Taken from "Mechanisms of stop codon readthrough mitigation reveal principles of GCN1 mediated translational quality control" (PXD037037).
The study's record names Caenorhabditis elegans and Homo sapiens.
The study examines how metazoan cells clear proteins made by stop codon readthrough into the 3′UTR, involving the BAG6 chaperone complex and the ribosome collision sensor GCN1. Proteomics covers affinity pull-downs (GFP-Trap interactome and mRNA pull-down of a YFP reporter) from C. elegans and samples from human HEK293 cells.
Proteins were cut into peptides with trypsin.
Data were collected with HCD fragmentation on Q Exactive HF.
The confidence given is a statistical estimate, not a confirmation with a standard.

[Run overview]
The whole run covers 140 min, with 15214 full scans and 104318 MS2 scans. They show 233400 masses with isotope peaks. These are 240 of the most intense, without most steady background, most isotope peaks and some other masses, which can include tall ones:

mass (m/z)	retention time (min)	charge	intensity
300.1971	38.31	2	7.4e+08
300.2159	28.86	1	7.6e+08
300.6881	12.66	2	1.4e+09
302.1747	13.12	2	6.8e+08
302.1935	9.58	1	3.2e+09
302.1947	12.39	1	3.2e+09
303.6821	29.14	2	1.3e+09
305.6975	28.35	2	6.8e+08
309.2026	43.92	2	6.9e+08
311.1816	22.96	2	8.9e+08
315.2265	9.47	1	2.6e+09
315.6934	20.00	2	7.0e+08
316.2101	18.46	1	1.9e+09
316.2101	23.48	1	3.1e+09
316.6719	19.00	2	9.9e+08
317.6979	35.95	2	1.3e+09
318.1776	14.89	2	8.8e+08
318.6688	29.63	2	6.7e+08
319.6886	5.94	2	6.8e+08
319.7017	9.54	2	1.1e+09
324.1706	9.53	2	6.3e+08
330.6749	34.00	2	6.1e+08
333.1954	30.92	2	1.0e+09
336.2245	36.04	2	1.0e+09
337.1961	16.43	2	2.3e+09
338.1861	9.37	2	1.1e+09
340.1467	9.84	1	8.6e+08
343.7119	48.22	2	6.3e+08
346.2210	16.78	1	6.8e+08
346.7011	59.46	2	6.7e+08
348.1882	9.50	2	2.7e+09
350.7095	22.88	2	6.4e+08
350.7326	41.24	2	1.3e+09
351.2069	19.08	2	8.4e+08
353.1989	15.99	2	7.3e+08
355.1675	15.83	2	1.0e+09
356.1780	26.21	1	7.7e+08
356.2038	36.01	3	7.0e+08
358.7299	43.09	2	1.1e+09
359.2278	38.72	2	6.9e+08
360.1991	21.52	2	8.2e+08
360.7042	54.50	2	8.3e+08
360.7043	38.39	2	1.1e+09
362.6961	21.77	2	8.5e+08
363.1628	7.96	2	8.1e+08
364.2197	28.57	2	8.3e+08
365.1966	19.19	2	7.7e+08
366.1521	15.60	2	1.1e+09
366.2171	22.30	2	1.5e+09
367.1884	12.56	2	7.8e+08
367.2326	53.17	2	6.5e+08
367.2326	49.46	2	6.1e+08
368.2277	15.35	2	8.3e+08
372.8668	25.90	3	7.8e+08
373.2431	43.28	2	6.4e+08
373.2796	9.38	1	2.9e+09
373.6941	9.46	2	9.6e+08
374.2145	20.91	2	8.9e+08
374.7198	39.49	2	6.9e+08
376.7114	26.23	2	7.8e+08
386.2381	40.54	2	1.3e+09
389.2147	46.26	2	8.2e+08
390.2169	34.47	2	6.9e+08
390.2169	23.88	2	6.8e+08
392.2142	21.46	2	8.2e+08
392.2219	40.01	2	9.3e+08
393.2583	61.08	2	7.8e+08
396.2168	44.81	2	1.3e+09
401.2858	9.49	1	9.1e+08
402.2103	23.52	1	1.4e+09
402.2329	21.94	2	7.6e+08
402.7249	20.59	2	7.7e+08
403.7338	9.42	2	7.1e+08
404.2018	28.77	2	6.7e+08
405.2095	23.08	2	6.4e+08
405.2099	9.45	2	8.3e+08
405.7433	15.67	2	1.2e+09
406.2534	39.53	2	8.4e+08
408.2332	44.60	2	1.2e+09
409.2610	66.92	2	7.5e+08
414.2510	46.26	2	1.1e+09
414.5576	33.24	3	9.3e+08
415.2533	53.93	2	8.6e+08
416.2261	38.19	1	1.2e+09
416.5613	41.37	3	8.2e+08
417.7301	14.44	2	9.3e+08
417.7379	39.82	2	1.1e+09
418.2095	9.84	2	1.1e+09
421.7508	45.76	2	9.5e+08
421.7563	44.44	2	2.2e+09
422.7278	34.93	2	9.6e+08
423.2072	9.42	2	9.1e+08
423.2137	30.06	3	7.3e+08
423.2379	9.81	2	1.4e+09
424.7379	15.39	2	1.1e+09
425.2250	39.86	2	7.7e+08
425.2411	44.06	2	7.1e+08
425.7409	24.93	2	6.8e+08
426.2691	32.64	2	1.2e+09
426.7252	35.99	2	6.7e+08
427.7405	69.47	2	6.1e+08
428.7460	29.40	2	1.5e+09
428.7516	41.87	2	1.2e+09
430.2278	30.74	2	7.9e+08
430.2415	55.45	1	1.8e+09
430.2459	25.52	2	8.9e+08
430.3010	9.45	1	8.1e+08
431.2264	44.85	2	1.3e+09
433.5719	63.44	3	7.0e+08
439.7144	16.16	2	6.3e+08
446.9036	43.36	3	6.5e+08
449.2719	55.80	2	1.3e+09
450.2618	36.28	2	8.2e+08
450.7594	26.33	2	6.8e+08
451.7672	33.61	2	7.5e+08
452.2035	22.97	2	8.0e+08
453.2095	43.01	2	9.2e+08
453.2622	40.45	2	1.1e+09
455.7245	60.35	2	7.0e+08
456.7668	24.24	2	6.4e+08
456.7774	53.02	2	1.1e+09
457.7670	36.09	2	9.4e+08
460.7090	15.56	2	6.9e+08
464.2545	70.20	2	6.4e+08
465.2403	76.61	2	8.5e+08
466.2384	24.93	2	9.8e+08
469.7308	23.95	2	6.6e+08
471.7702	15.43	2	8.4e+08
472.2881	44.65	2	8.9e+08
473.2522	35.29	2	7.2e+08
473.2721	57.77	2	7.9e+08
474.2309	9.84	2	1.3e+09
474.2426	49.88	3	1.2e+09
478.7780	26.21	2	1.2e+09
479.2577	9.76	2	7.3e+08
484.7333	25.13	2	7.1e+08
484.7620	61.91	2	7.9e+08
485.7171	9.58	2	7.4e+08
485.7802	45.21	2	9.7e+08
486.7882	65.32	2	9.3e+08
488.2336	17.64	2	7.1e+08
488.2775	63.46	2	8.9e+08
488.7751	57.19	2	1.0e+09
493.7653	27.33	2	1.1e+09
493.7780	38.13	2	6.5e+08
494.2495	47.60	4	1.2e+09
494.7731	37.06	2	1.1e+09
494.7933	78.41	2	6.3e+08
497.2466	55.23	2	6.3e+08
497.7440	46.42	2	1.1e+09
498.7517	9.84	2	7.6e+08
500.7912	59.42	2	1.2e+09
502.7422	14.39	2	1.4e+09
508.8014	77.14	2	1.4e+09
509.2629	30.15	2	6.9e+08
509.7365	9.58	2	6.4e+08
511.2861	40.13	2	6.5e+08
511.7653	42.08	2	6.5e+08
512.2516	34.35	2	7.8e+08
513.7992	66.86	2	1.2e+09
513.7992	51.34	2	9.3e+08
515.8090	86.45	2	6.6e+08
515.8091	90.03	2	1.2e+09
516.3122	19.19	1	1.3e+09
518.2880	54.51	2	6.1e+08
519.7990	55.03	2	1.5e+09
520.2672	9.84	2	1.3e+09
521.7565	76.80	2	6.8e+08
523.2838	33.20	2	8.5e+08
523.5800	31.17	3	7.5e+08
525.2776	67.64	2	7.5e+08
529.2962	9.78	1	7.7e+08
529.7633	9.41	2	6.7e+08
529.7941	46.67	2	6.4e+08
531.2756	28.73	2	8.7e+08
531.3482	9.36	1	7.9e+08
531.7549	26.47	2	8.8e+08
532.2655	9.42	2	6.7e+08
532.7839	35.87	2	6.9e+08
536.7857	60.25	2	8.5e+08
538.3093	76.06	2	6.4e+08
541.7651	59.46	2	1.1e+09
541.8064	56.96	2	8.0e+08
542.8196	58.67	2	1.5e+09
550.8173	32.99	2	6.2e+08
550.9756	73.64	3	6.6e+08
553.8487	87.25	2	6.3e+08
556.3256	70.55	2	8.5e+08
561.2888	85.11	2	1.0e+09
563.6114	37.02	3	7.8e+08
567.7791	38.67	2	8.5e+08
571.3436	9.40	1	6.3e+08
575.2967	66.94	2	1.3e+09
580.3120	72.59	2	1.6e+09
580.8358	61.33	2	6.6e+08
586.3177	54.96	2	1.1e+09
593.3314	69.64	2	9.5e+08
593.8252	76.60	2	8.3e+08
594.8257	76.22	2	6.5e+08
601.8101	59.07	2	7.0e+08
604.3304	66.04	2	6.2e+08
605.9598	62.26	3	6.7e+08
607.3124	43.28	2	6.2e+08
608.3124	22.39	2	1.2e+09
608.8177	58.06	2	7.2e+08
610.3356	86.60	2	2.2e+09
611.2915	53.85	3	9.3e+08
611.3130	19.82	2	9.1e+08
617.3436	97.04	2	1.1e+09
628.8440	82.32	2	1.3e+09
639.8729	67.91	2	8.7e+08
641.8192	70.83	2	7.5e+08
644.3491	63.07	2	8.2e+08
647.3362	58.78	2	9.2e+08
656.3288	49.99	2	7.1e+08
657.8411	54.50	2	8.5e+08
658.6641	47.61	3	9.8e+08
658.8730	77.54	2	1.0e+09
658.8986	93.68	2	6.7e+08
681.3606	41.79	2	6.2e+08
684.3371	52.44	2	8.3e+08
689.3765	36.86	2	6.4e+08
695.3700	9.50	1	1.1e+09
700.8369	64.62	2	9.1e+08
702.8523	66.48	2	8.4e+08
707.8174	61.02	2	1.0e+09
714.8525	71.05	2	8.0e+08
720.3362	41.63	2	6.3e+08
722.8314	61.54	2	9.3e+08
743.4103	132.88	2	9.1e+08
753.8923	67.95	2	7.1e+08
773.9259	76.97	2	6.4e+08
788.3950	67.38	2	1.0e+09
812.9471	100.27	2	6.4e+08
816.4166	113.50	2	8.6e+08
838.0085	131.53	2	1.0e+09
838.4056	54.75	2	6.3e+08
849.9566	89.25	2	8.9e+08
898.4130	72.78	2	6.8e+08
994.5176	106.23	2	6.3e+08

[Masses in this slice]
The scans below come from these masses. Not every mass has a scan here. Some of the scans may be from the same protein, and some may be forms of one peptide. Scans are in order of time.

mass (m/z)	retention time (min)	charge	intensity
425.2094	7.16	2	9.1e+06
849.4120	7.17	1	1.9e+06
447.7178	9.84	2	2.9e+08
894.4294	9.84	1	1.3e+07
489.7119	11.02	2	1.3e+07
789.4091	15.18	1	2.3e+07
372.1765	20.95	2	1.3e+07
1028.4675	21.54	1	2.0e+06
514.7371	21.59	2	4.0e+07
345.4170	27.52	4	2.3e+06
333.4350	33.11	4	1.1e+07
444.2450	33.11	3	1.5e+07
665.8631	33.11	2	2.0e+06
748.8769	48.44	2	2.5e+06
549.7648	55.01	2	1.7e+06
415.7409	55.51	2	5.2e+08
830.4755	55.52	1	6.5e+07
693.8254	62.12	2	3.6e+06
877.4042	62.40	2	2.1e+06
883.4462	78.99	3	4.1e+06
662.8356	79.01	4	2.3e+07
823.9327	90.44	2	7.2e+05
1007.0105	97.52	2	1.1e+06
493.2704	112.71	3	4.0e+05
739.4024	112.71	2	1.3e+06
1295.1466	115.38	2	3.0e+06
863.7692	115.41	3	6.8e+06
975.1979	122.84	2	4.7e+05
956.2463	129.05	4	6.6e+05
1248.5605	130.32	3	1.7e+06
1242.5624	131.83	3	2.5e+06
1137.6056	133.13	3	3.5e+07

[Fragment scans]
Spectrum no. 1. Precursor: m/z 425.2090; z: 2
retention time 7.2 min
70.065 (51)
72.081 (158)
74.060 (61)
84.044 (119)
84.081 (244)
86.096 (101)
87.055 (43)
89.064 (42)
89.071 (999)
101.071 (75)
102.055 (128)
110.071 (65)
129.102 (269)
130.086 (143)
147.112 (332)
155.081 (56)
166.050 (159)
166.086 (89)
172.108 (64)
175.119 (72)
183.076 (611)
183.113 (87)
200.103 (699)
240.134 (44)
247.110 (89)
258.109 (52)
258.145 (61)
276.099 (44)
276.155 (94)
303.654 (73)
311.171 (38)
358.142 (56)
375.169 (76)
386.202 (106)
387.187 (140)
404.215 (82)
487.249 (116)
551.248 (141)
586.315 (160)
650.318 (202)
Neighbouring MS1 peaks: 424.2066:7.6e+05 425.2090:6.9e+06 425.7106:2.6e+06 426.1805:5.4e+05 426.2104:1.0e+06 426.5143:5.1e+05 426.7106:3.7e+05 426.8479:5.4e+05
Best match: AQVM[Oxidation]QEK (prob. 99%)
From: Coiled-coil domain-containing protein 127 (CCDC127, Q96BQ5, Homo sapiens)
Peak annotations: b2 200.103, b2-NH3 183.076, y1 147.112, y1-H2O 129.102, imm(K-NH3) 84.081, y5 650.318, y5-CH4SO 586.315, imm(V) 72.081, y1-NH3 130.086, y4 551.248, y3-NH3 387.187, imm(E) 102.055, imm(E-H2O) 84.044, y4-CH4SO 487.249, y3-H2O 386.202, y2 276.155, internal-VM[Oxidation] 247.110, y3 404.215, internal-QVM[Oxidation] 375.169, imm(Q) 101.071, a2 172.108, y2-H2O 258.145, internal-QE 258.109, internal-M[Oxidation]Q 276.099

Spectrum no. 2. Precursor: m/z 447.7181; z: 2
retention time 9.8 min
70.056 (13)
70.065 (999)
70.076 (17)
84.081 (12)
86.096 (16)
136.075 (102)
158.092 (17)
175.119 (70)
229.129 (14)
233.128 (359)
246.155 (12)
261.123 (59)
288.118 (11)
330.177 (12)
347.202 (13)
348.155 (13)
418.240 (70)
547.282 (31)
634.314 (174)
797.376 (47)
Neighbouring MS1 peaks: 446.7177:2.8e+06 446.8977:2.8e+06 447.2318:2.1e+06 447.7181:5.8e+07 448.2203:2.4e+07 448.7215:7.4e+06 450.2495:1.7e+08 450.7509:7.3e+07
Best match: PYSEATAR (prob. 99%)
From: Mitochondrial inner membrane m-AAA protease component AFG3L2 (AFG3L2, Q9Y4W6, Homo sapiens)
Peak annotations: imm(P) 70.065, a2 233.128, y6 634.314, imm(Y) 136.075, y4 418.240, y1 175.119, b2 261.123, y7 797.376, y5 547.282, y1-NH3 158.092, y2-NH3 229.129, y3 347.202, b3 348.155, y3-NH3 330.177, y2 246.155, internal-SEA 288.118

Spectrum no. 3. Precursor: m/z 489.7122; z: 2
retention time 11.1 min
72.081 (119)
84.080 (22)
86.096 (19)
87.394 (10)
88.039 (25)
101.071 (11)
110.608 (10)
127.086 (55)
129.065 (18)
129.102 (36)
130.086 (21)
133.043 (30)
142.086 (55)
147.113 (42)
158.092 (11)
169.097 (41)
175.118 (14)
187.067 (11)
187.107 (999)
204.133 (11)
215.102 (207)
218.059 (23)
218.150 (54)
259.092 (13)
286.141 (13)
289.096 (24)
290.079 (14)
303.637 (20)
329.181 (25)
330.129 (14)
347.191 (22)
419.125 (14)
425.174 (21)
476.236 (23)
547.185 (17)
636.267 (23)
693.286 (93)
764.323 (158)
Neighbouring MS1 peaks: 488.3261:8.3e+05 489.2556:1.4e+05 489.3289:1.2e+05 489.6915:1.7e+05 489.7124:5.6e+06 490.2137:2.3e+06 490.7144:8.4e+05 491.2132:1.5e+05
Best match: DVAGC[Carbamidomethyl]EEAK (prob. 99%)
From: Mitochondrial inner membrane m-AAA protease component AFG3L2 (AFG3L2, Q9Y4W6, Homo sapiens) (or a close relative)
Peak annotations: a2 187.107, b2 215.102, y7 764.323, imm(V) 72.081, y6 693.286, y2 218.150, y1 147.113, y1-H2O 129.102, imm(C(cam)) 133.043, y3-H2O 329.181, a1 88.039, internal-AGC[Carbamidomethyl] 289.096, y4 476.236, y5 636.267, internal-GC[Carbamidomethyl] 218.059, imm(K-NH3) 84.080, y3 347.191, y1-NH3 130.086, internal-AG 129.065, internal-C[Carbamidomethyl]EE 419.125, internal-C[Carbamidomethyl]E 290.079, internal-EEA 330.129, b3 286.141, internal-EE 259.092, internal-AG-CO 101.071

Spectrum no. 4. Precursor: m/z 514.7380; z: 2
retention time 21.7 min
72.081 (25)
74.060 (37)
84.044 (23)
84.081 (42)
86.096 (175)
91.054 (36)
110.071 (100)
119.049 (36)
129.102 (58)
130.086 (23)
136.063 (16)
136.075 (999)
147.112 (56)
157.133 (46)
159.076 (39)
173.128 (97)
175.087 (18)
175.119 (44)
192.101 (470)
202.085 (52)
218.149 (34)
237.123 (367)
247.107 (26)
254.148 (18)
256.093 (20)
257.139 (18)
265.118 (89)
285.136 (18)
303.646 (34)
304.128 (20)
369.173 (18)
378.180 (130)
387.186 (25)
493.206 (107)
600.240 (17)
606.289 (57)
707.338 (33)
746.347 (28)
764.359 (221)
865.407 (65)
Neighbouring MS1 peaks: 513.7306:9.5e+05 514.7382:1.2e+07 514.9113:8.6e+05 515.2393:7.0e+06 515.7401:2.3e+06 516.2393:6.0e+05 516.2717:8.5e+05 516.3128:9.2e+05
Best match: YTGTLDC[Carbamidomethyl]AK (prob. 99%)
From: Mitochondrial carnitine/acylcarnitine carrier protein (SLC25A20, O43772, Homo sapiens)
Peak annotations: imm(Y) 136.075, a2 237.123, y7 764.359, imm(L/I) 86.096, y3 378.180, y4 493.206, b2 265.118, y8 865.407, y1-H2O 129.102, y5 606.289, y1 147.112, imm(K-NH3) 84.081, internal-TG 159.076, imm(T) 74.060, y5²⁺ 303.646, y2 218.149, y6 707.338, y7-H2O 746.347, y4²⁺ 247.107, internal-GTLD 387.186, y1-NH3 130.086, b3-H2O 304.128

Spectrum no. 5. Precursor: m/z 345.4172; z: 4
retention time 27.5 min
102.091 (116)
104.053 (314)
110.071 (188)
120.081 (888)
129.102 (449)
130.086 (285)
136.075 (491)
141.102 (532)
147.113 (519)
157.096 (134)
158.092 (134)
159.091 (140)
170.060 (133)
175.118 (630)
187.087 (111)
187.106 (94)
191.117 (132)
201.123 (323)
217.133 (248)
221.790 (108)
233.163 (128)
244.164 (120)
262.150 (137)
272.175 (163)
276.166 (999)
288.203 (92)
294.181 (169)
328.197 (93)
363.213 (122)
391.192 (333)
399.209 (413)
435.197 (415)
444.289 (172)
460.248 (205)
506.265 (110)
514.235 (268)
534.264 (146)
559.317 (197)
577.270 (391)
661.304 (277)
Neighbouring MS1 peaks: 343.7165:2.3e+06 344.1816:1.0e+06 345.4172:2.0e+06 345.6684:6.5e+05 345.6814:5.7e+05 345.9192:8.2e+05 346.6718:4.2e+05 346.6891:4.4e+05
Best match: YRDVSPFDHSR (prob. 99%)
From: Tyrosine-protein phosphatase non-receptor type 1 (PTPN1, P18031, Homo sapiens)
Peak annotations: imm(F) 120.081, y1 175.118, imm(Y) 136.075, b3 435.197, y3 399.209, y5 661.304, y4 514.235, imm(H) 110.071, b4 534.264, y2 262.150, y1-NH3 158.092

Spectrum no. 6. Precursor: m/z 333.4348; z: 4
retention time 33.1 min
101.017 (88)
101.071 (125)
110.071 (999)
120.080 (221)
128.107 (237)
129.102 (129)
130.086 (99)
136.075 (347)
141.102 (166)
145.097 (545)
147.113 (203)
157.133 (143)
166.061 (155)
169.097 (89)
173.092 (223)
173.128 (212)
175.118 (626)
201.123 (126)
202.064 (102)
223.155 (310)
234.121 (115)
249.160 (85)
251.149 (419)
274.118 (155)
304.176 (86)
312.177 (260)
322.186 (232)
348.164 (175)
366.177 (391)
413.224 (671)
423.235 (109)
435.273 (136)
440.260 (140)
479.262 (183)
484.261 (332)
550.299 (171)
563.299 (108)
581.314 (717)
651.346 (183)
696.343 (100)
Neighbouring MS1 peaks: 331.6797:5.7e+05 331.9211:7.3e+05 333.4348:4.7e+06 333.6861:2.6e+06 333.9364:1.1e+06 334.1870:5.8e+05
Best match: VTAIHIDPATHR (prob. 99%)
From: Fatty acid synthase (FASN, P49327, Homo sapiens)
Peak annotations: imm(H) 110.071, y5 581.314, y3 413.224, y1 175.118, internal-TA-CO 145.097, internal-IH 251.149, internal-HID 366.177, y4 484.261, internal-IH-CO 223.155, y2 312.177, internal-AIH 322.186, internal-TA 173.092, a2 173.128, internal-IHID 479.262, internal-PA-CO 141.102, internal-AIHI 435.273, b2 201.123, y4-NH3²⁺ 234.121, internal-TAIH 423.235, y5-H2O 563.299, y6 696.343, internal-PA 169.097

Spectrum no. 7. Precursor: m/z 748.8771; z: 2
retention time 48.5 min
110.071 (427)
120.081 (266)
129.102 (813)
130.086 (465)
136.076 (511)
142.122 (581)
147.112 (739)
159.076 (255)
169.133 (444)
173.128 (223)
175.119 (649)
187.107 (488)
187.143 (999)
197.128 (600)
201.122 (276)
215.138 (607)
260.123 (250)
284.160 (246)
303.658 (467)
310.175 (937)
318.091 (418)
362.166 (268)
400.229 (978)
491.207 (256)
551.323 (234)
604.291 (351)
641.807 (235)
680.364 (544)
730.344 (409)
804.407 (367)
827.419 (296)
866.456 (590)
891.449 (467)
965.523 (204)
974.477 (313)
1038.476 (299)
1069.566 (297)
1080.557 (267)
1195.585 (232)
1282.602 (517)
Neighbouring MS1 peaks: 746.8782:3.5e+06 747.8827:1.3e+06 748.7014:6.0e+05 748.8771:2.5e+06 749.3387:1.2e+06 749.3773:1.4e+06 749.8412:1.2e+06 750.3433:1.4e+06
Best match: LTSDDVK[Carboxymethyl]EQIYK (prob. 75%)
From: Small ribosomal subunit protein uS15 (RPS13, P62277, Homo sapiens), if the peptide is right
Peak annotations: a2 187.143, y2 310.175, y1-H2O 129.102, y1 147.112, b2 215.138, b2-H2O 197.128, y6 866.456, y5 680.364, y10 1282.602, imm(Y) 136.076, y1-NH3 130.086, internal-SDD 318.091, y8 1080.557, b3-H2O 284.160, y10²⁺ 641.807, y4 551.323, y9 1195.585, y7 965.523

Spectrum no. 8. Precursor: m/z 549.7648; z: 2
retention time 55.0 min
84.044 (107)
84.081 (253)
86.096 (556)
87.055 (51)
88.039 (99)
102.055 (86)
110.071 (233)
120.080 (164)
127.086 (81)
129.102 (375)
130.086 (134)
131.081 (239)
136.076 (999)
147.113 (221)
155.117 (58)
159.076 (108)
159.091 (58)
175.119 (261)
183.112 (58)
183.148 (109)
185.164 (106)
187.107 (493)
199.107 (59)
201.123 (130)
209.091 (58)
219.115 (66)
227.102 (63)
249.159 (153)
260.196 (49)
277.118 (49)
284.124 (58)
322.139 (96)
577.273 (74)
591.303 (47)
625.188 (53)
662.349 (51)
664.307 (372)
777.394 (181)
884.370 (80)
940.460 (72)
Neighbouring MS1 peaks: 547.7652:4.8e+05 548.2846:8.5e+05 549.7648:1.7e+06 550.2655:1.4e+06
Best match: SAYLSC[Carbamidomethyl]LQ[Deamidated]R (prob. 98%)
From: Coiled-coil domain-containing protein 127 (CCDC127, Q96BQ5, Homo sapiens)
Peak annotations: imm(Y) 136.076, imm(L/I) 86.096, y5 664.307, y1 175.119, a2 131.081, y6 777.394, internal-LS 201.123, b2 159.076, b3 322.139, y4 577.273, y7 940.460, internal-LS-H2O 183.112

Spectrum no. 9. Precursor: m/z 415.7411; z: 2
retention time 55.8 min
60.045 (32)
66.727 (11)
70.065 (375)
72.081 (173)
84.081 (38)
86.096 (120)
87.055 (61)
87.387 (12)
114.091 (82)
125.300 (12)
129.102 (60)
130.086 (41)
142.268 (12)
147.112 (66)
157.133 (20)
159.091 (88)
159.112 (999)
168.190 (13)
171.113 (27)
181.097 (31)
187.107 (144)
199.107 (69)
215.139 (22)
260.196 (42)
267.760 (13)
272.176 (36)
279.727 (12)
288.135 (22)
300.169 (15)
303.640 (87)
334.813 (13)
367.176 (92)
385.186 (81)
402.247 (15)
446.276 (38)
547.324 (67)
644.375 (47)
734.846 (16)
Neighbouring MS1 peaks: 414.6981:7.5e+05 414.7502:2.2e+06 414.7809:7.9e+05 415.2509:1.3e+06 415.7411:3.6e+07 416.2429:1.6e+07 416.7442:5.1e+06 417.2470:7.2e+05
Best match: SVPTWLK (prob. 99%)
From: Small ribosomal subunit protein uS15 (RPS13, P62277, Homo sapiens)
Peak annotations: a2 159.112, imm(P) 70.065, imm(V) 72.081, b2 187.107, imm(L/I) 86.096, internal-PTW-H2O 367.176, imm(W) 159.091, internal-PTW 385.186, internal-PT 199.107, y4 547.324, y1 147.112, y1-H2O 129.102, y5 644.375, y2 260.196, y1-NH3 130.086, y3 446.276, imm(K-NH3) 84.081, internal-WL-CO 272.176, a1 60.045, internal-PT-H2O 181.097, internal-PT-CO 171.113, internal-TW 288.135, internal-WL 300.169

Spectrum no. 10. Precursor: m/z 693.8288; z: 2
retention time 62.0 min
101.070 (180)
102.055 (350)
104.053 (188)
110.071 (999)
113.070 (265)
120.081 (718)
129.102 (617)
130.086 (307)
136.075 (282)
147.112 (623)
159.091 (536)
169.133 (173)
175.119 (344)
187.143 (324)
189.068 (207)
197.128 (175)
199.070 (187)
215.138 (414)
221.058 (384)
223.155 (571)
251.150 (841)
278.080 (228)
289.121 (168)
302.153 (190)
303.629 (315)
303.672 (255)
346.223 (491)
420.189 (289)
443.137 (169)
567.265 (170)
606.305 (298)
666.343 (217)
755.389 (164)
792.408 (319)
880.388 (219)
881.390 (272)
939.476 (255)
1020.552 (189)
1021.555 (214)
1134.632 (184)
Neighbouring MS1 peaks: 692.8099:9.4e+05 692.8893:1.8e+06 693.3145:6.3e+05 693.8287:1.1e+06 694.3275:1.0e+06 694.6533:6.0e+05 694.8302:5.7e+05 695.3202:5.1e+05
Best match: GM[Dioxidation]GGLFSVGETTAK (prob. 35%)
From: Mitochondrial inner membrane m-AAA protease component AFG3L2 (AFG3L2, Q9Y4W6, Homo sapiens), if the peptide is right
Peak annotations: imm(F) 120.081, y1 147.112, y1-H2O 129.102, b2 221.058, imm(E) 102.055, y8 792.408, y1-NH3 130.086, y6 606.305, y9 939.476, b3 278.080, imm(M) 104.053

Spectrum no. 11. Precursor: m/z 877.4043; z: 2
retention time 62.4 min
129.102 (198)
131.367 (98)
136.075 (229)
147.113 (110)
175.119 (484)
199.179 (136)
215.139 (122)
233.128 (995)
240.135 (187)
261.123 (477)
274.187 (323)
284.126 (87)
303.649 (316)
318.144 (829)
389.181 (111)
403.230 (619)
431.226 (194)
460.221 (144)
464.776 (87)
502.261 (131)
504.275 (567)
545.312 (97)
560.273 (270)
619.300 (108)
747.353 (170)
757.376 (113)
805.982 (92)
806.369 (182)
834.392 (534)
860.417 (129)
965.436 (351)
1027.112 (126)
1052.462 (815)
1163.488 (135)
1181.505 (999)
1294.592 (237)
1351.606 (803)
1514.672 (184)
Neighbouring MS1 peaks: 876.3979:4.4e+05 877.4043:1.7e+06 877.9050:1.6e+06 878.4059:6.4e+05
Best match: AAPYGIESMSQDTEVR (prob. 99%)
From: Tyrosine-protein phosphatase non-receptor type 1 (PTPN1, P18031, Homo sapiens)
Peak annotations: y10 1181.505, internal-PY-CO 233.128, internal-PYG 318.144, y9 1052.462, b13 1351.606, y3 403.230, y4 504.275, y7 834.392, y1 175.119, internal-PY 261.123, y8 965.436, y2 274.187, internal-PYGIE 560.273, y11 1294.592, imm(Y) 136.075, internal-PYGI 431.226, b3 240.135, y13 1514.672, y14²⁺ 806.369, y6 747.353, b5 460.221, y10-H2O 1163.488, internal-APYG 389.181, y5 619.300

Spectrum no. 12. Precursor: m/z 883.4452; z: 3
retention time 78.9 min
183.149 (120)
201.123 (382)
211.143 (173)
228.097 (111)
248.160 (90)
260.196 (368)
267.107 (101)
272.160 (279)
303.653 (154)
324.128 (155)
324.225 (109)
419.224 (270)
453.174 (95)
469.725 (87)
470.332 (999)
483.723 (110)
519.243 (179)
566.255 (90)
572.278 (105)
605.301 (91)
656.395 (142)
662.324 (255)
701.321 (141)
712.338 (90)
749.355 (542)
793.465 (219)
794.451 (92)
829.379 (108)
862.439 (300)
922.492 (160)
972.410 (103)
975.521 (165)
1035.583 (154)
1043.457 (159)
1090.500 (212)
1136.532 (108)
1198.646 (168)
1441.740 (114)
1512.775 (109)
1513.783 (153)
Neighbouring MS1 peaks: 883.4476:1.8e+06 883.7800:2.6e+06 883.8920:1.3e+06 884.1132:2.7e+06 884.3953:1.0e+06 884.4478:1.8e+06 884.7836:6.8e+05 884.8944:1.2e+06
Best match: TVAYHEAGHAVAGWYLEHADPLLK (prob. 99%)
From: Mitochondrial inner membrane m-AAA protease component AFG3L2 (AFG3L2, Q9Y4W6, Homo sapiens)
Peak annotations: y4 470.332, b2 201.123, y2 260.196, b3 272.160, b10²⁺ 519.243, internal-PL 211.143, y10 1198.646, y8 922.492, internal-HAD 324.128, y9 1035.583, y13 iso1 1513.783, y6 656.395, b6 701.321, internal-PL-CO 183.149, y12 1441.740, b9²⁺ 483.723, internal-PLL 324.225, y13 1512.775, b11 1136.532, b8 829.379, b5 572.278, internal-HE 267.107, internal-EHAD 453.174

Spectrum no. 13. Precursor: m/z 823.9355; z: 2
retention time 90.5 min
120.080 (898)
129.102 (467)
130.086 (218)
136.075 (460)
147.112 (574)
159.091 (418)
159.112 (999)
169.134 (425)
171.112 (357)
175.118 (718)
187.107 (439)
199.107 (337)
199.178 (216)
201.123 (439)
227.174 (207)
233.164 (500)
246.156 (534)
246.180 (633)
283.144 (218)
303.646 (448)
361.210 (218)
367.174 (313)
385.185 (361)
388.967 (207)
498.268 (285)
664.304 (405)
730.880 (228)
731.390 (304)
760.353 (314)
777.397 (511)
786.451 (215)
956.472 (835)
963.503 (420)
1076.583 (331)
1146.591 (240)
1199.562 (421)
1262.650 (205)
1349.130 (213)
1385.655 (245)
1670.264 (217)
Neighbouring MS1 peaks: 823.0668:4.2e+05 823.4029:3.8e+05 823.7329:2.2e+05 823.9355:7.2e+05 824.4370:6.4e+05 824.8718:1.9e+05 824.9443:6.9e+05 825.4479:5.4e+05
Relative to scan 9, the neutral mass is about 816.39 Da heavier. Recurring here: scan 9's b2 and y1. Moved by the same mass: that scan's y2 to 1076.583 (y9 here), y3 to 1262.650 (y10 here).
Best match: SVPTWLK[Carboxymethyl]LTSDDVK (prob. 75%)
From: Small ribosomal subunit protein uS15 (RPS13, P62277, Homo sapiens), if the peptide is right
Peak annotations: a2 159.112, y2 246.180, y1 147.112, y7 777.397, y1-H2O 129.102, b2 187.107, y8 963.503, imm(W) 159.091, y6 664.304, internal-PTW 385.185, y9 1076.583, internal-PTW-H2O 367.174, internal-PTWL 498.268, y12²⁺ 730.880, y1-NH3 130.086, y3 361.210, y10 1262.650

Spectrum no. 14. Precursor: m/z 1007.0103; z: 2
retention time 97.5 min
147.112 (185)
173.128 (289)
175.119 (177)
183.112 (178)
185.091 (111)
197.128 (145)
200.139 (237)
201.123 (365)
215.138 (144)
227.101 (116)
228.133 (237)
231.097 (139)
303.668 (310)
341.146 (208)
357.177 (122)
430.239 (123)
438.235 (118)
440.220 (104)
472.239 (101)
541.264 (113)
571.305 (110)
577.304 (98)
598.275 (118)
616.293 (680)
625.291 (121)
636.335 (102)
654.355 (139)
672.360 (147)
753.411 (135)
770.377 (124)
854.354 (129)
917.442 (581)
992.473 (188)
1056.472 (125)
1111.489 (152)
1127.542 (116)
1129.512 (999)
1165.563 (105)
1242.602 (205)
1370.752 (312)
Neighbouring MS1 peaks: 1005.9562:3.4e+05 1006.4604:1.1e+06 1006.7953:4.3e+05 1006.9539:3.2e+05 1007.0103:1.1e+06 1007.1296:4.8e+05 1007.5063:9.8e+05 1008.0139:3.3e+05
Best match: TVLTAADVLPDGPFPQDEK (prob. 90%)
From: Coiled-coil domain-containing protein 134 (CCDC134, Q9H6E4, Homo sapiens)
Peak annotations: y10 1129.512, y5 616.293, y8 917.442, b2 201.123, a2 173.128, internal-PQD 341.146, y11 1242.602, y1 147.112, b2-H2O 183.112, y10-H2O 1111.489, b7 672.360, internal-LT-H2O 197.128, internal-LT 215.138, b7-H2O 654.355, b8-H2O 753.411, internal-AADV 357.177, y5-H2O 598.275

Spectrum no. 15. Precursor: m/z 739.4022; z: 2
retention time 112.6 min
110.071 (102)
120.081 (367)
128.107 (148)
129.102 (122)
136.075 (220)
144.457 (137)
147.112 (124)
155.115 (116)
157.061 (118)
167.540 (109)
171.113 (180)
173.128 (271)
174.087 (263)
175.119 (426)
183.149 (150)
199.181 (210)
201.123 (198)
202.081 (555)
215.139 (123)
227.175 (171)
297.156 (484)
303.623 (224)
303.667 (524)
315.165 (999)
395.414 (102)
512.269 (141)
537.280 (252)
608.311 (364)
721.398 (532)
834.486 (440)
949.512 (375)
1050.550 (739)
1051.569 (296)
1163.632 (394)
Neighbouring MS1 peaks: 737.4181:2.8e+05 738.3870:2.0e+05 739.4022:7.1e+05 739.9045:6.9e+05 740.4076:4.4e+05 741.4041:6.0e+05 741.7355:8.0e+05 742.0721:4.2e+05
Best match: NSLLTDIIAAYQR (prob. 99%)
From: Mitochondrial inner membrane m-AAA protease component AFG3L2 (AFG3L2, Q9Y4W6, Homo sapiens)
Peak annotations: b3 315.165, y9 1050.550, b2 202.081, y6 721.398, b3-H2O 297.156, y7 834.486, y1 175.119, y10 1163.632, y8 949.512, y5 608.311, internal-SL-CO 173.128, a2 174.087, y4 537.280, imm(Y) 136.075, internal-LL-CO 199.181, internal-SL 201.123, internal-LL 227.175, b5-NH3 512.269, internal-LT 215.139

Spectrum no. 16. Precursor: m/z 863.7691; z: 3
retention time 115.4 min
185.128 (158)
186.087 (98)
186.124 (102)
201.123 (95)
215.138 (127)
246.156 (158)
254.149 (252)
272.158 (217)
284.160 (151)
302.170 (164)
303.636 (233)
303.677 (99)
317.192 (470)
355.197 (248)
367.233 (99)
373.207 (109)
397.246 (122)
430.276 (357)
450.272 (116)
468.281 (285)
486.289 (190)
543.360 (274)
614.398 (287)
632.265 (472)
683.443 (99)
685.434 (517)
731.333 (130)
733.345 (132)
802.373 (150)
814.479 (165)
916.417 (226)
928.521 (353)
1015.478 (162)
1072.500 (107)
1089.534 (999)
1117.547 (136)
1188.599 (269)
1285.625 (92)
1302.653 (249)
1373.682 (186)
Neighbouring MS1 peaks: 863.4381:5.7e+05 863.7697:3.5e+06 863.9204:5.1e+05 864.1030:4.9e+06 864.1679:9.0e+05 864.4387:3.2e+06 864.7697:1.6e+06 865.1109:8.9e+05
Best match: LASLTPGFSGADVANVC[Carbamidomethyl]N[Deamidated]EAALIAAR (prob. 98%)
From: Mitochondrial inner membrane m-AAA protease component AFG3L2 (AFG3L2, Q9Y4W6, Homo sapiens)
Peak annotations: y10 1089.534, y7 685.434, y3 317.192, y4 430.276, y6 614.398, b5-H2O 468.281, y5 543.360, y11 1188.599, b3-H2O 254.149, y12 1302.653, b3 272.158, b5 486.289, y13 1373.682, y8 814.479, internal-SLT 302.170, b2 185.128, y2 246.156, internal-SLT-H2O 284.160, b12 1117.547, internal-LT 215.138, internal-ASLT 373.207, y10-NH3 1072.500, b4-H2O 367.233, internal-AN 186.087, internal-SL 201.123, y12-NH3 1285.625

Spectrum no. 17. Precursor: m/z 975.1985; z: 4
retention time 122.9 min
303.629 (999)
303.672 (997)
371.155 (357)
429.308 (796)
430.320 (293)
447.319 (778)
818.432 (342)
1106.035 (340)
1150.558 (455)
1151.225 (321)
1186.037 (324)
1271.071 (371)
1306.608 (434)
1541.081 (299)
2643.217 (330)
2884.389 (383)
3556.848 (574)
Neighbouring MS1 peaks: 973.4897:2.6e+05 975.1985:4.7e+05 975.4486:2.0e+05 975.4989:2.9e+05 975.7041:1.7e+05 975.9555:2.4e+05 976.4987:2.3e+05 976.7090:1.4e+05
Best match: ASVDPVAADLEM[Oxidation]AAGLTDIFQ[Deamidated]HDTYC[Carbamidomethyl]GDVWNTNKR (prob. 45%)
From: Coiled-coil domain-containing protein 127 (CCDC127, Q96BQ5, Homo sapiens), if the peptide is right
Peak annotations: y22²⁺ 1306.608, y21²⁺ 1271.071, y6 818.432, y19²⁺ 1186.037

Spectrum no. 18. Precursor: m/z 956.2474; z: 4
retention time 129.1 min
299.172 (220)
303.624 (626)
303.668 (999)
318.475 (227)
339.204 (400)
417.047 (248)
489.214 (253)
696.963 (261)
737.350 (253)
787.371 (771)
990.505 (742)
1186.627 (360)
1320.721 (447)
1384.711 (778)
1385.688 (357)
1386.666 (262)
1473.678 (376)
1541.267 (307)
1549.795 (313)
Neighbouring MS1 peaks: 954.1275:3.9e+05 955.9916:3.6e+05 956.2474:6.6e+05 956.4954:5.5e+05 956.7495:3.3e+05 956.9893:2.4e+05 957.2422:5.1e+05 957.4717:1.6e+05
Best match: unidentified

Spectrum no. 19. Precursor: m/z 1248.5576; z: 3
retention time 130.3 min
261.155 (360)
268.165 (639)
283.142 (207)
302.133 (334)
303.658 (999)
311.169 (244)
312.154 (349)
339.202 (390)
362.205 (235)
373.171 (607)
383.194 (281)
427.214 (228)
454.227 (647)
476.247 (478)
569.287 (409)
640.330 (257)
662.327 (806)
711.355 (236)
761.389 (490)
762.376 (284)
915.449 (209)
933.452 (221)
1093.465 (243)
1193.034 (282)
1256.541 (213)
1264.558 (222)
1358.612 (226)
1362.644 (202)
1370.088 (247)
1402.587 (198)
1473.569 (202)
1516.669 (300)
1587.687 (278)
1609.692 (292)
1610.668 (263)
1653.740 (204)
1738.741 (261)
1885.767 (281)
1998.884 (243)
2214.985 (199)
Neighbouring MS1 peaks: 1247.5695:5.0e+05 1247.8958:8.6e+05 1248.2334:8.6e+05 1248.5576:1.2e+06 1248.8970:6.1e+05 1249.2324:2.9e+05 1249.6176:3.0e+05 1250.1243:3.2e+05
Best match: ASVDPVAADLEM[Oxidation]AAGLTDIFQ[Deamidated]HDTYC[Carbamidomethyl]GDVWNTNK with an M+2 precursor (prob. 90%)
From: Coiled-coil domain-containing protein 127 (CCDC127, Q96BQ5, Homo sapiens)
Peak annotations: y5 662.327, internal-PVAAD 454.227, internal-PVA 268.165, b4 373.171, y6 761.389, y4 476.247, b6 569.287, internal-PVAA 339.202, y2 261.155, internal-VDP 312.154, internal-SVD 302.133, y13 1609.692, b23²⁺ 1193.034, y15 1885.767, internal-DPVA 383.194, y14 1738.741, b7 640.330, y9 1093.465, y16 1998.884, b8 711.355, y3 362.205, y8 933.452, y10 1256.541, y8-H2O 915.449

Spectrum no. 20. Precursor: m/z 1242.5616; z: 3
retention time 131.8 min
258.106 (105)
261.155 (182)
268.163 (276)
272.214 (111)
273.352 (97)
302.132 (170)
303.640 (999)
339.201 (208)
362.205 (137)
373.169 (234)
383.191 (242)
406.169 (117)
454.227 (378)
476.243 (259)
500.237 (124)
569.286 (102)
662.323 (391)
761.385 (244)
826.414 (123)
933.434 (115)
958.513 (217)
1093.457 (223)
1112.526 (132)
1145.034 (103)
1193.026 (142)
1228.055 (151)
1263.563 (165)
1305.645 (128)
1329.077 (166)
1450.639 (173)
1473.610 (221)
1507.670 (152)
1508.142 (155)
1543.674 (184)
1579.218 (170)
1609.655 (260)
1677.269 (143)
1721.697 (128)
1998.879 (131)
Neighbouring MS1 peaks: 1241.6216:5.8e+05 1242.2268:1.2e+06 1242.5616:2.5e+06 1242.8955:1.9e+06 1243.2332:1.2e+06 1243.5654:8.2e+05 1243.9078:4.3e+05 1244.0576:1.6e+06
Best match: ASVDPVAADLEMAAGLTDIFQHDTYC[Carbamidomethyl]GDVWNTNK with an M+1 precursor (prob. 35%) / ASVDPVAADLEMAAGLTDIFQ[Deamidated]HDTYC[Carbamidomethyl]GDVWNTNK (prob. 20%)
Either deamidation, or the instrument picked a heavier isotope.
From: Coiled-coil domain-containing protein 127 (CCDC127, Q96BQ5, Homo sapiens), if the peptide is right
Peak annotations for the first candidate: y5 662.323, internal-PVAAD 454.227, internal-PVA 268.163, y13 1609.655, y4 476.243, y6 761.385, internal-DPVA 383.191, b4 373.169, y9 1093.457, b28-H2O²⁺ 1473.610, internal-PVAA 339.201, y2 261.155, internal-SVD 302.132, y23²⁺ 1329.077, y22²⁺ 1263.563, y26²⁺ 1507.670, y21²⁺ 1228.055, y3 362.205, y8 933.434, internal-AAD 258.106, b6 569.286

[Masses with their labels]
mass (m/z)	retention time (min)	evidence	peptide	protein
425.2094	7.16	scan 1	AQVM[Oxidation]QEK	CCDC127
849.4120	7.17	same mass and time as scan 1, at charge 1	AQVM[Oxidation]QEK	CCDC127
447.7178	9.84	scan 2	PYSEATAR	AFG3L2
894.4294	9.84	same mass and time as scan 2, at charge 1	PYSEATAR	AFG3L2
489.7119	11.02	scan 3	DVAGC[Carbamidomethyl]EEAK	AFG3L2 (or a close relative)
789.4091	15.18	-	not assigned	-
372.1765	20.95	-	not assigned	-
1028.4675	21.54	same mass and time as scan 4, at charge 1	YTGTLDC[Carbamidomethyl]AK	SLC25A20
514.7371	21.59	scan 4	YTGTLDC[Carbamidomethyl]AK	SLC25A20
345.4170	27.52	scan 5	YRDVSPFDHSR	PTPN1
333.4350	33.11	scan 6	VTAIHIDPATHR	FASN
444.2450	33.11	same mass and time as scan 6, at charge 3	VTAIHIDPATHR	FASN
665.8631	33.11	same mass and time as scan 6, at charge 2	VTAIHIDPATHR	FASN
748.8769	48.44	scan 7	LTSDDVK[Carboxymethyl]EQIYK (uncertain)	RPS13, if the peptide is right
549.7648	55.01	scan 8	SAYLSC[Carbamidomethyl]LQ[Deamidated]R	CCDC127
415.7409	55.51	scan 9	SVPTWLK	RPS13
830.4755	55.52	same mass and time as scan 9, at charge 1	SVPTWLK	RPS13
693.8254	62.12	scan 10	GM[Dioxidation]GGLFSVGETTAK (only a guess)	AFG3L2, if the peptide is right
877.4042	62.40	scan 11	AAPYGIESMSQDTEVR	PTPN1
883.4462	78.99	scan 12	TVAYHEAGHAVAGWYLEHADPLLK	AFG3L2
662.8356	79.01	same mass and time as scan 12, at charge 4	TVAYHEAGHAVAGWYLEHADPLLK	AFG3L2
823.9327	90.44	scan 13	SVPTWLK[Carboxymethyl]LTSDDVK (uncertain)	RPS13, if the peptide is right
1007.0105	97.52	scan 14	TVLTAADVLPDGPFPQDEK	CCDC134
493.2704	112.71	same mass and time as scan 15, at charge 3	NSLLTDIIAAYQR	AFG3L2
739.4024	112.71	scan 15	NSLLTDIIAAYQR	AFG3L2
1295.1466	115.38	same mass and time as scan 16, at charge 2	LASLTPGFSGADVANVC[Carbamidomethyl]N[Deamidated]EAALIAAR	AFG3L2
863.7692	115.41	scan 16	LASLTPGFSGADVANVC[Carbamidomethyl]N[Deamidated]EAALIAAR	AFG3L2
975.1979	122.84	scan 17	ASVDPVAADLEM[Oxidation]AAGLTDIFQ[Deamidated]HDTYC[Carbamidomethyl]GDVWNTNKR (only a guess)	CCDC127, if the peptide is right
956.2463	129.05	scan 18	not assigned	-
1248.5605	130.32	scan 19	ASVDPVAADLEM[Oxidation]AAGLTDIFQ[Deamidated]HDTYC[Carbamidomethyl]GDVWNTNK with an M+2 precursor	CCDC127
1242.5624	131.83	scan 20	ASVDPVAADLEMAAGLTDIFQHDTYC[Carbamidomethyl]GDVWNTNK with an M+1 precursor (only a guess)	CCDC127, if the peptide is right
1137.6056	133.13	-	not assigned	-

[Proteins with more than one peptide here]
- Scans 1, 8 and 19: 3 peptides of Coiled-coil domain-containing protein 127 (CCDC127, Q96BQ5, Homo sapiens). These scans cover residues 125-131, 139-147 and 194-227 of its 260 residues. Scans 17 and 20 may belong here too.
- Scans 2, 3, 12, 15 and 16: 5 peptides of Mitochondrial inner membrane m-AAA protease component AFG3L2 (AFG3L2, Q9Y4W6, Homo sapiens). These scans cover residues 52-64, 309-317, 509-534, 570-593 and 688-695 of its 797 residues. 1 of the peptides could also come from a close relative. Scan 10 may belong here too.
- Scans 5 and 11: 2 peptides of Tyrosine-protein phosphatase non-receptor type 1 (PTPN1, P18031, Homo sapiens). These scans cover residues 46-56 and 356-371 of its 435 residues.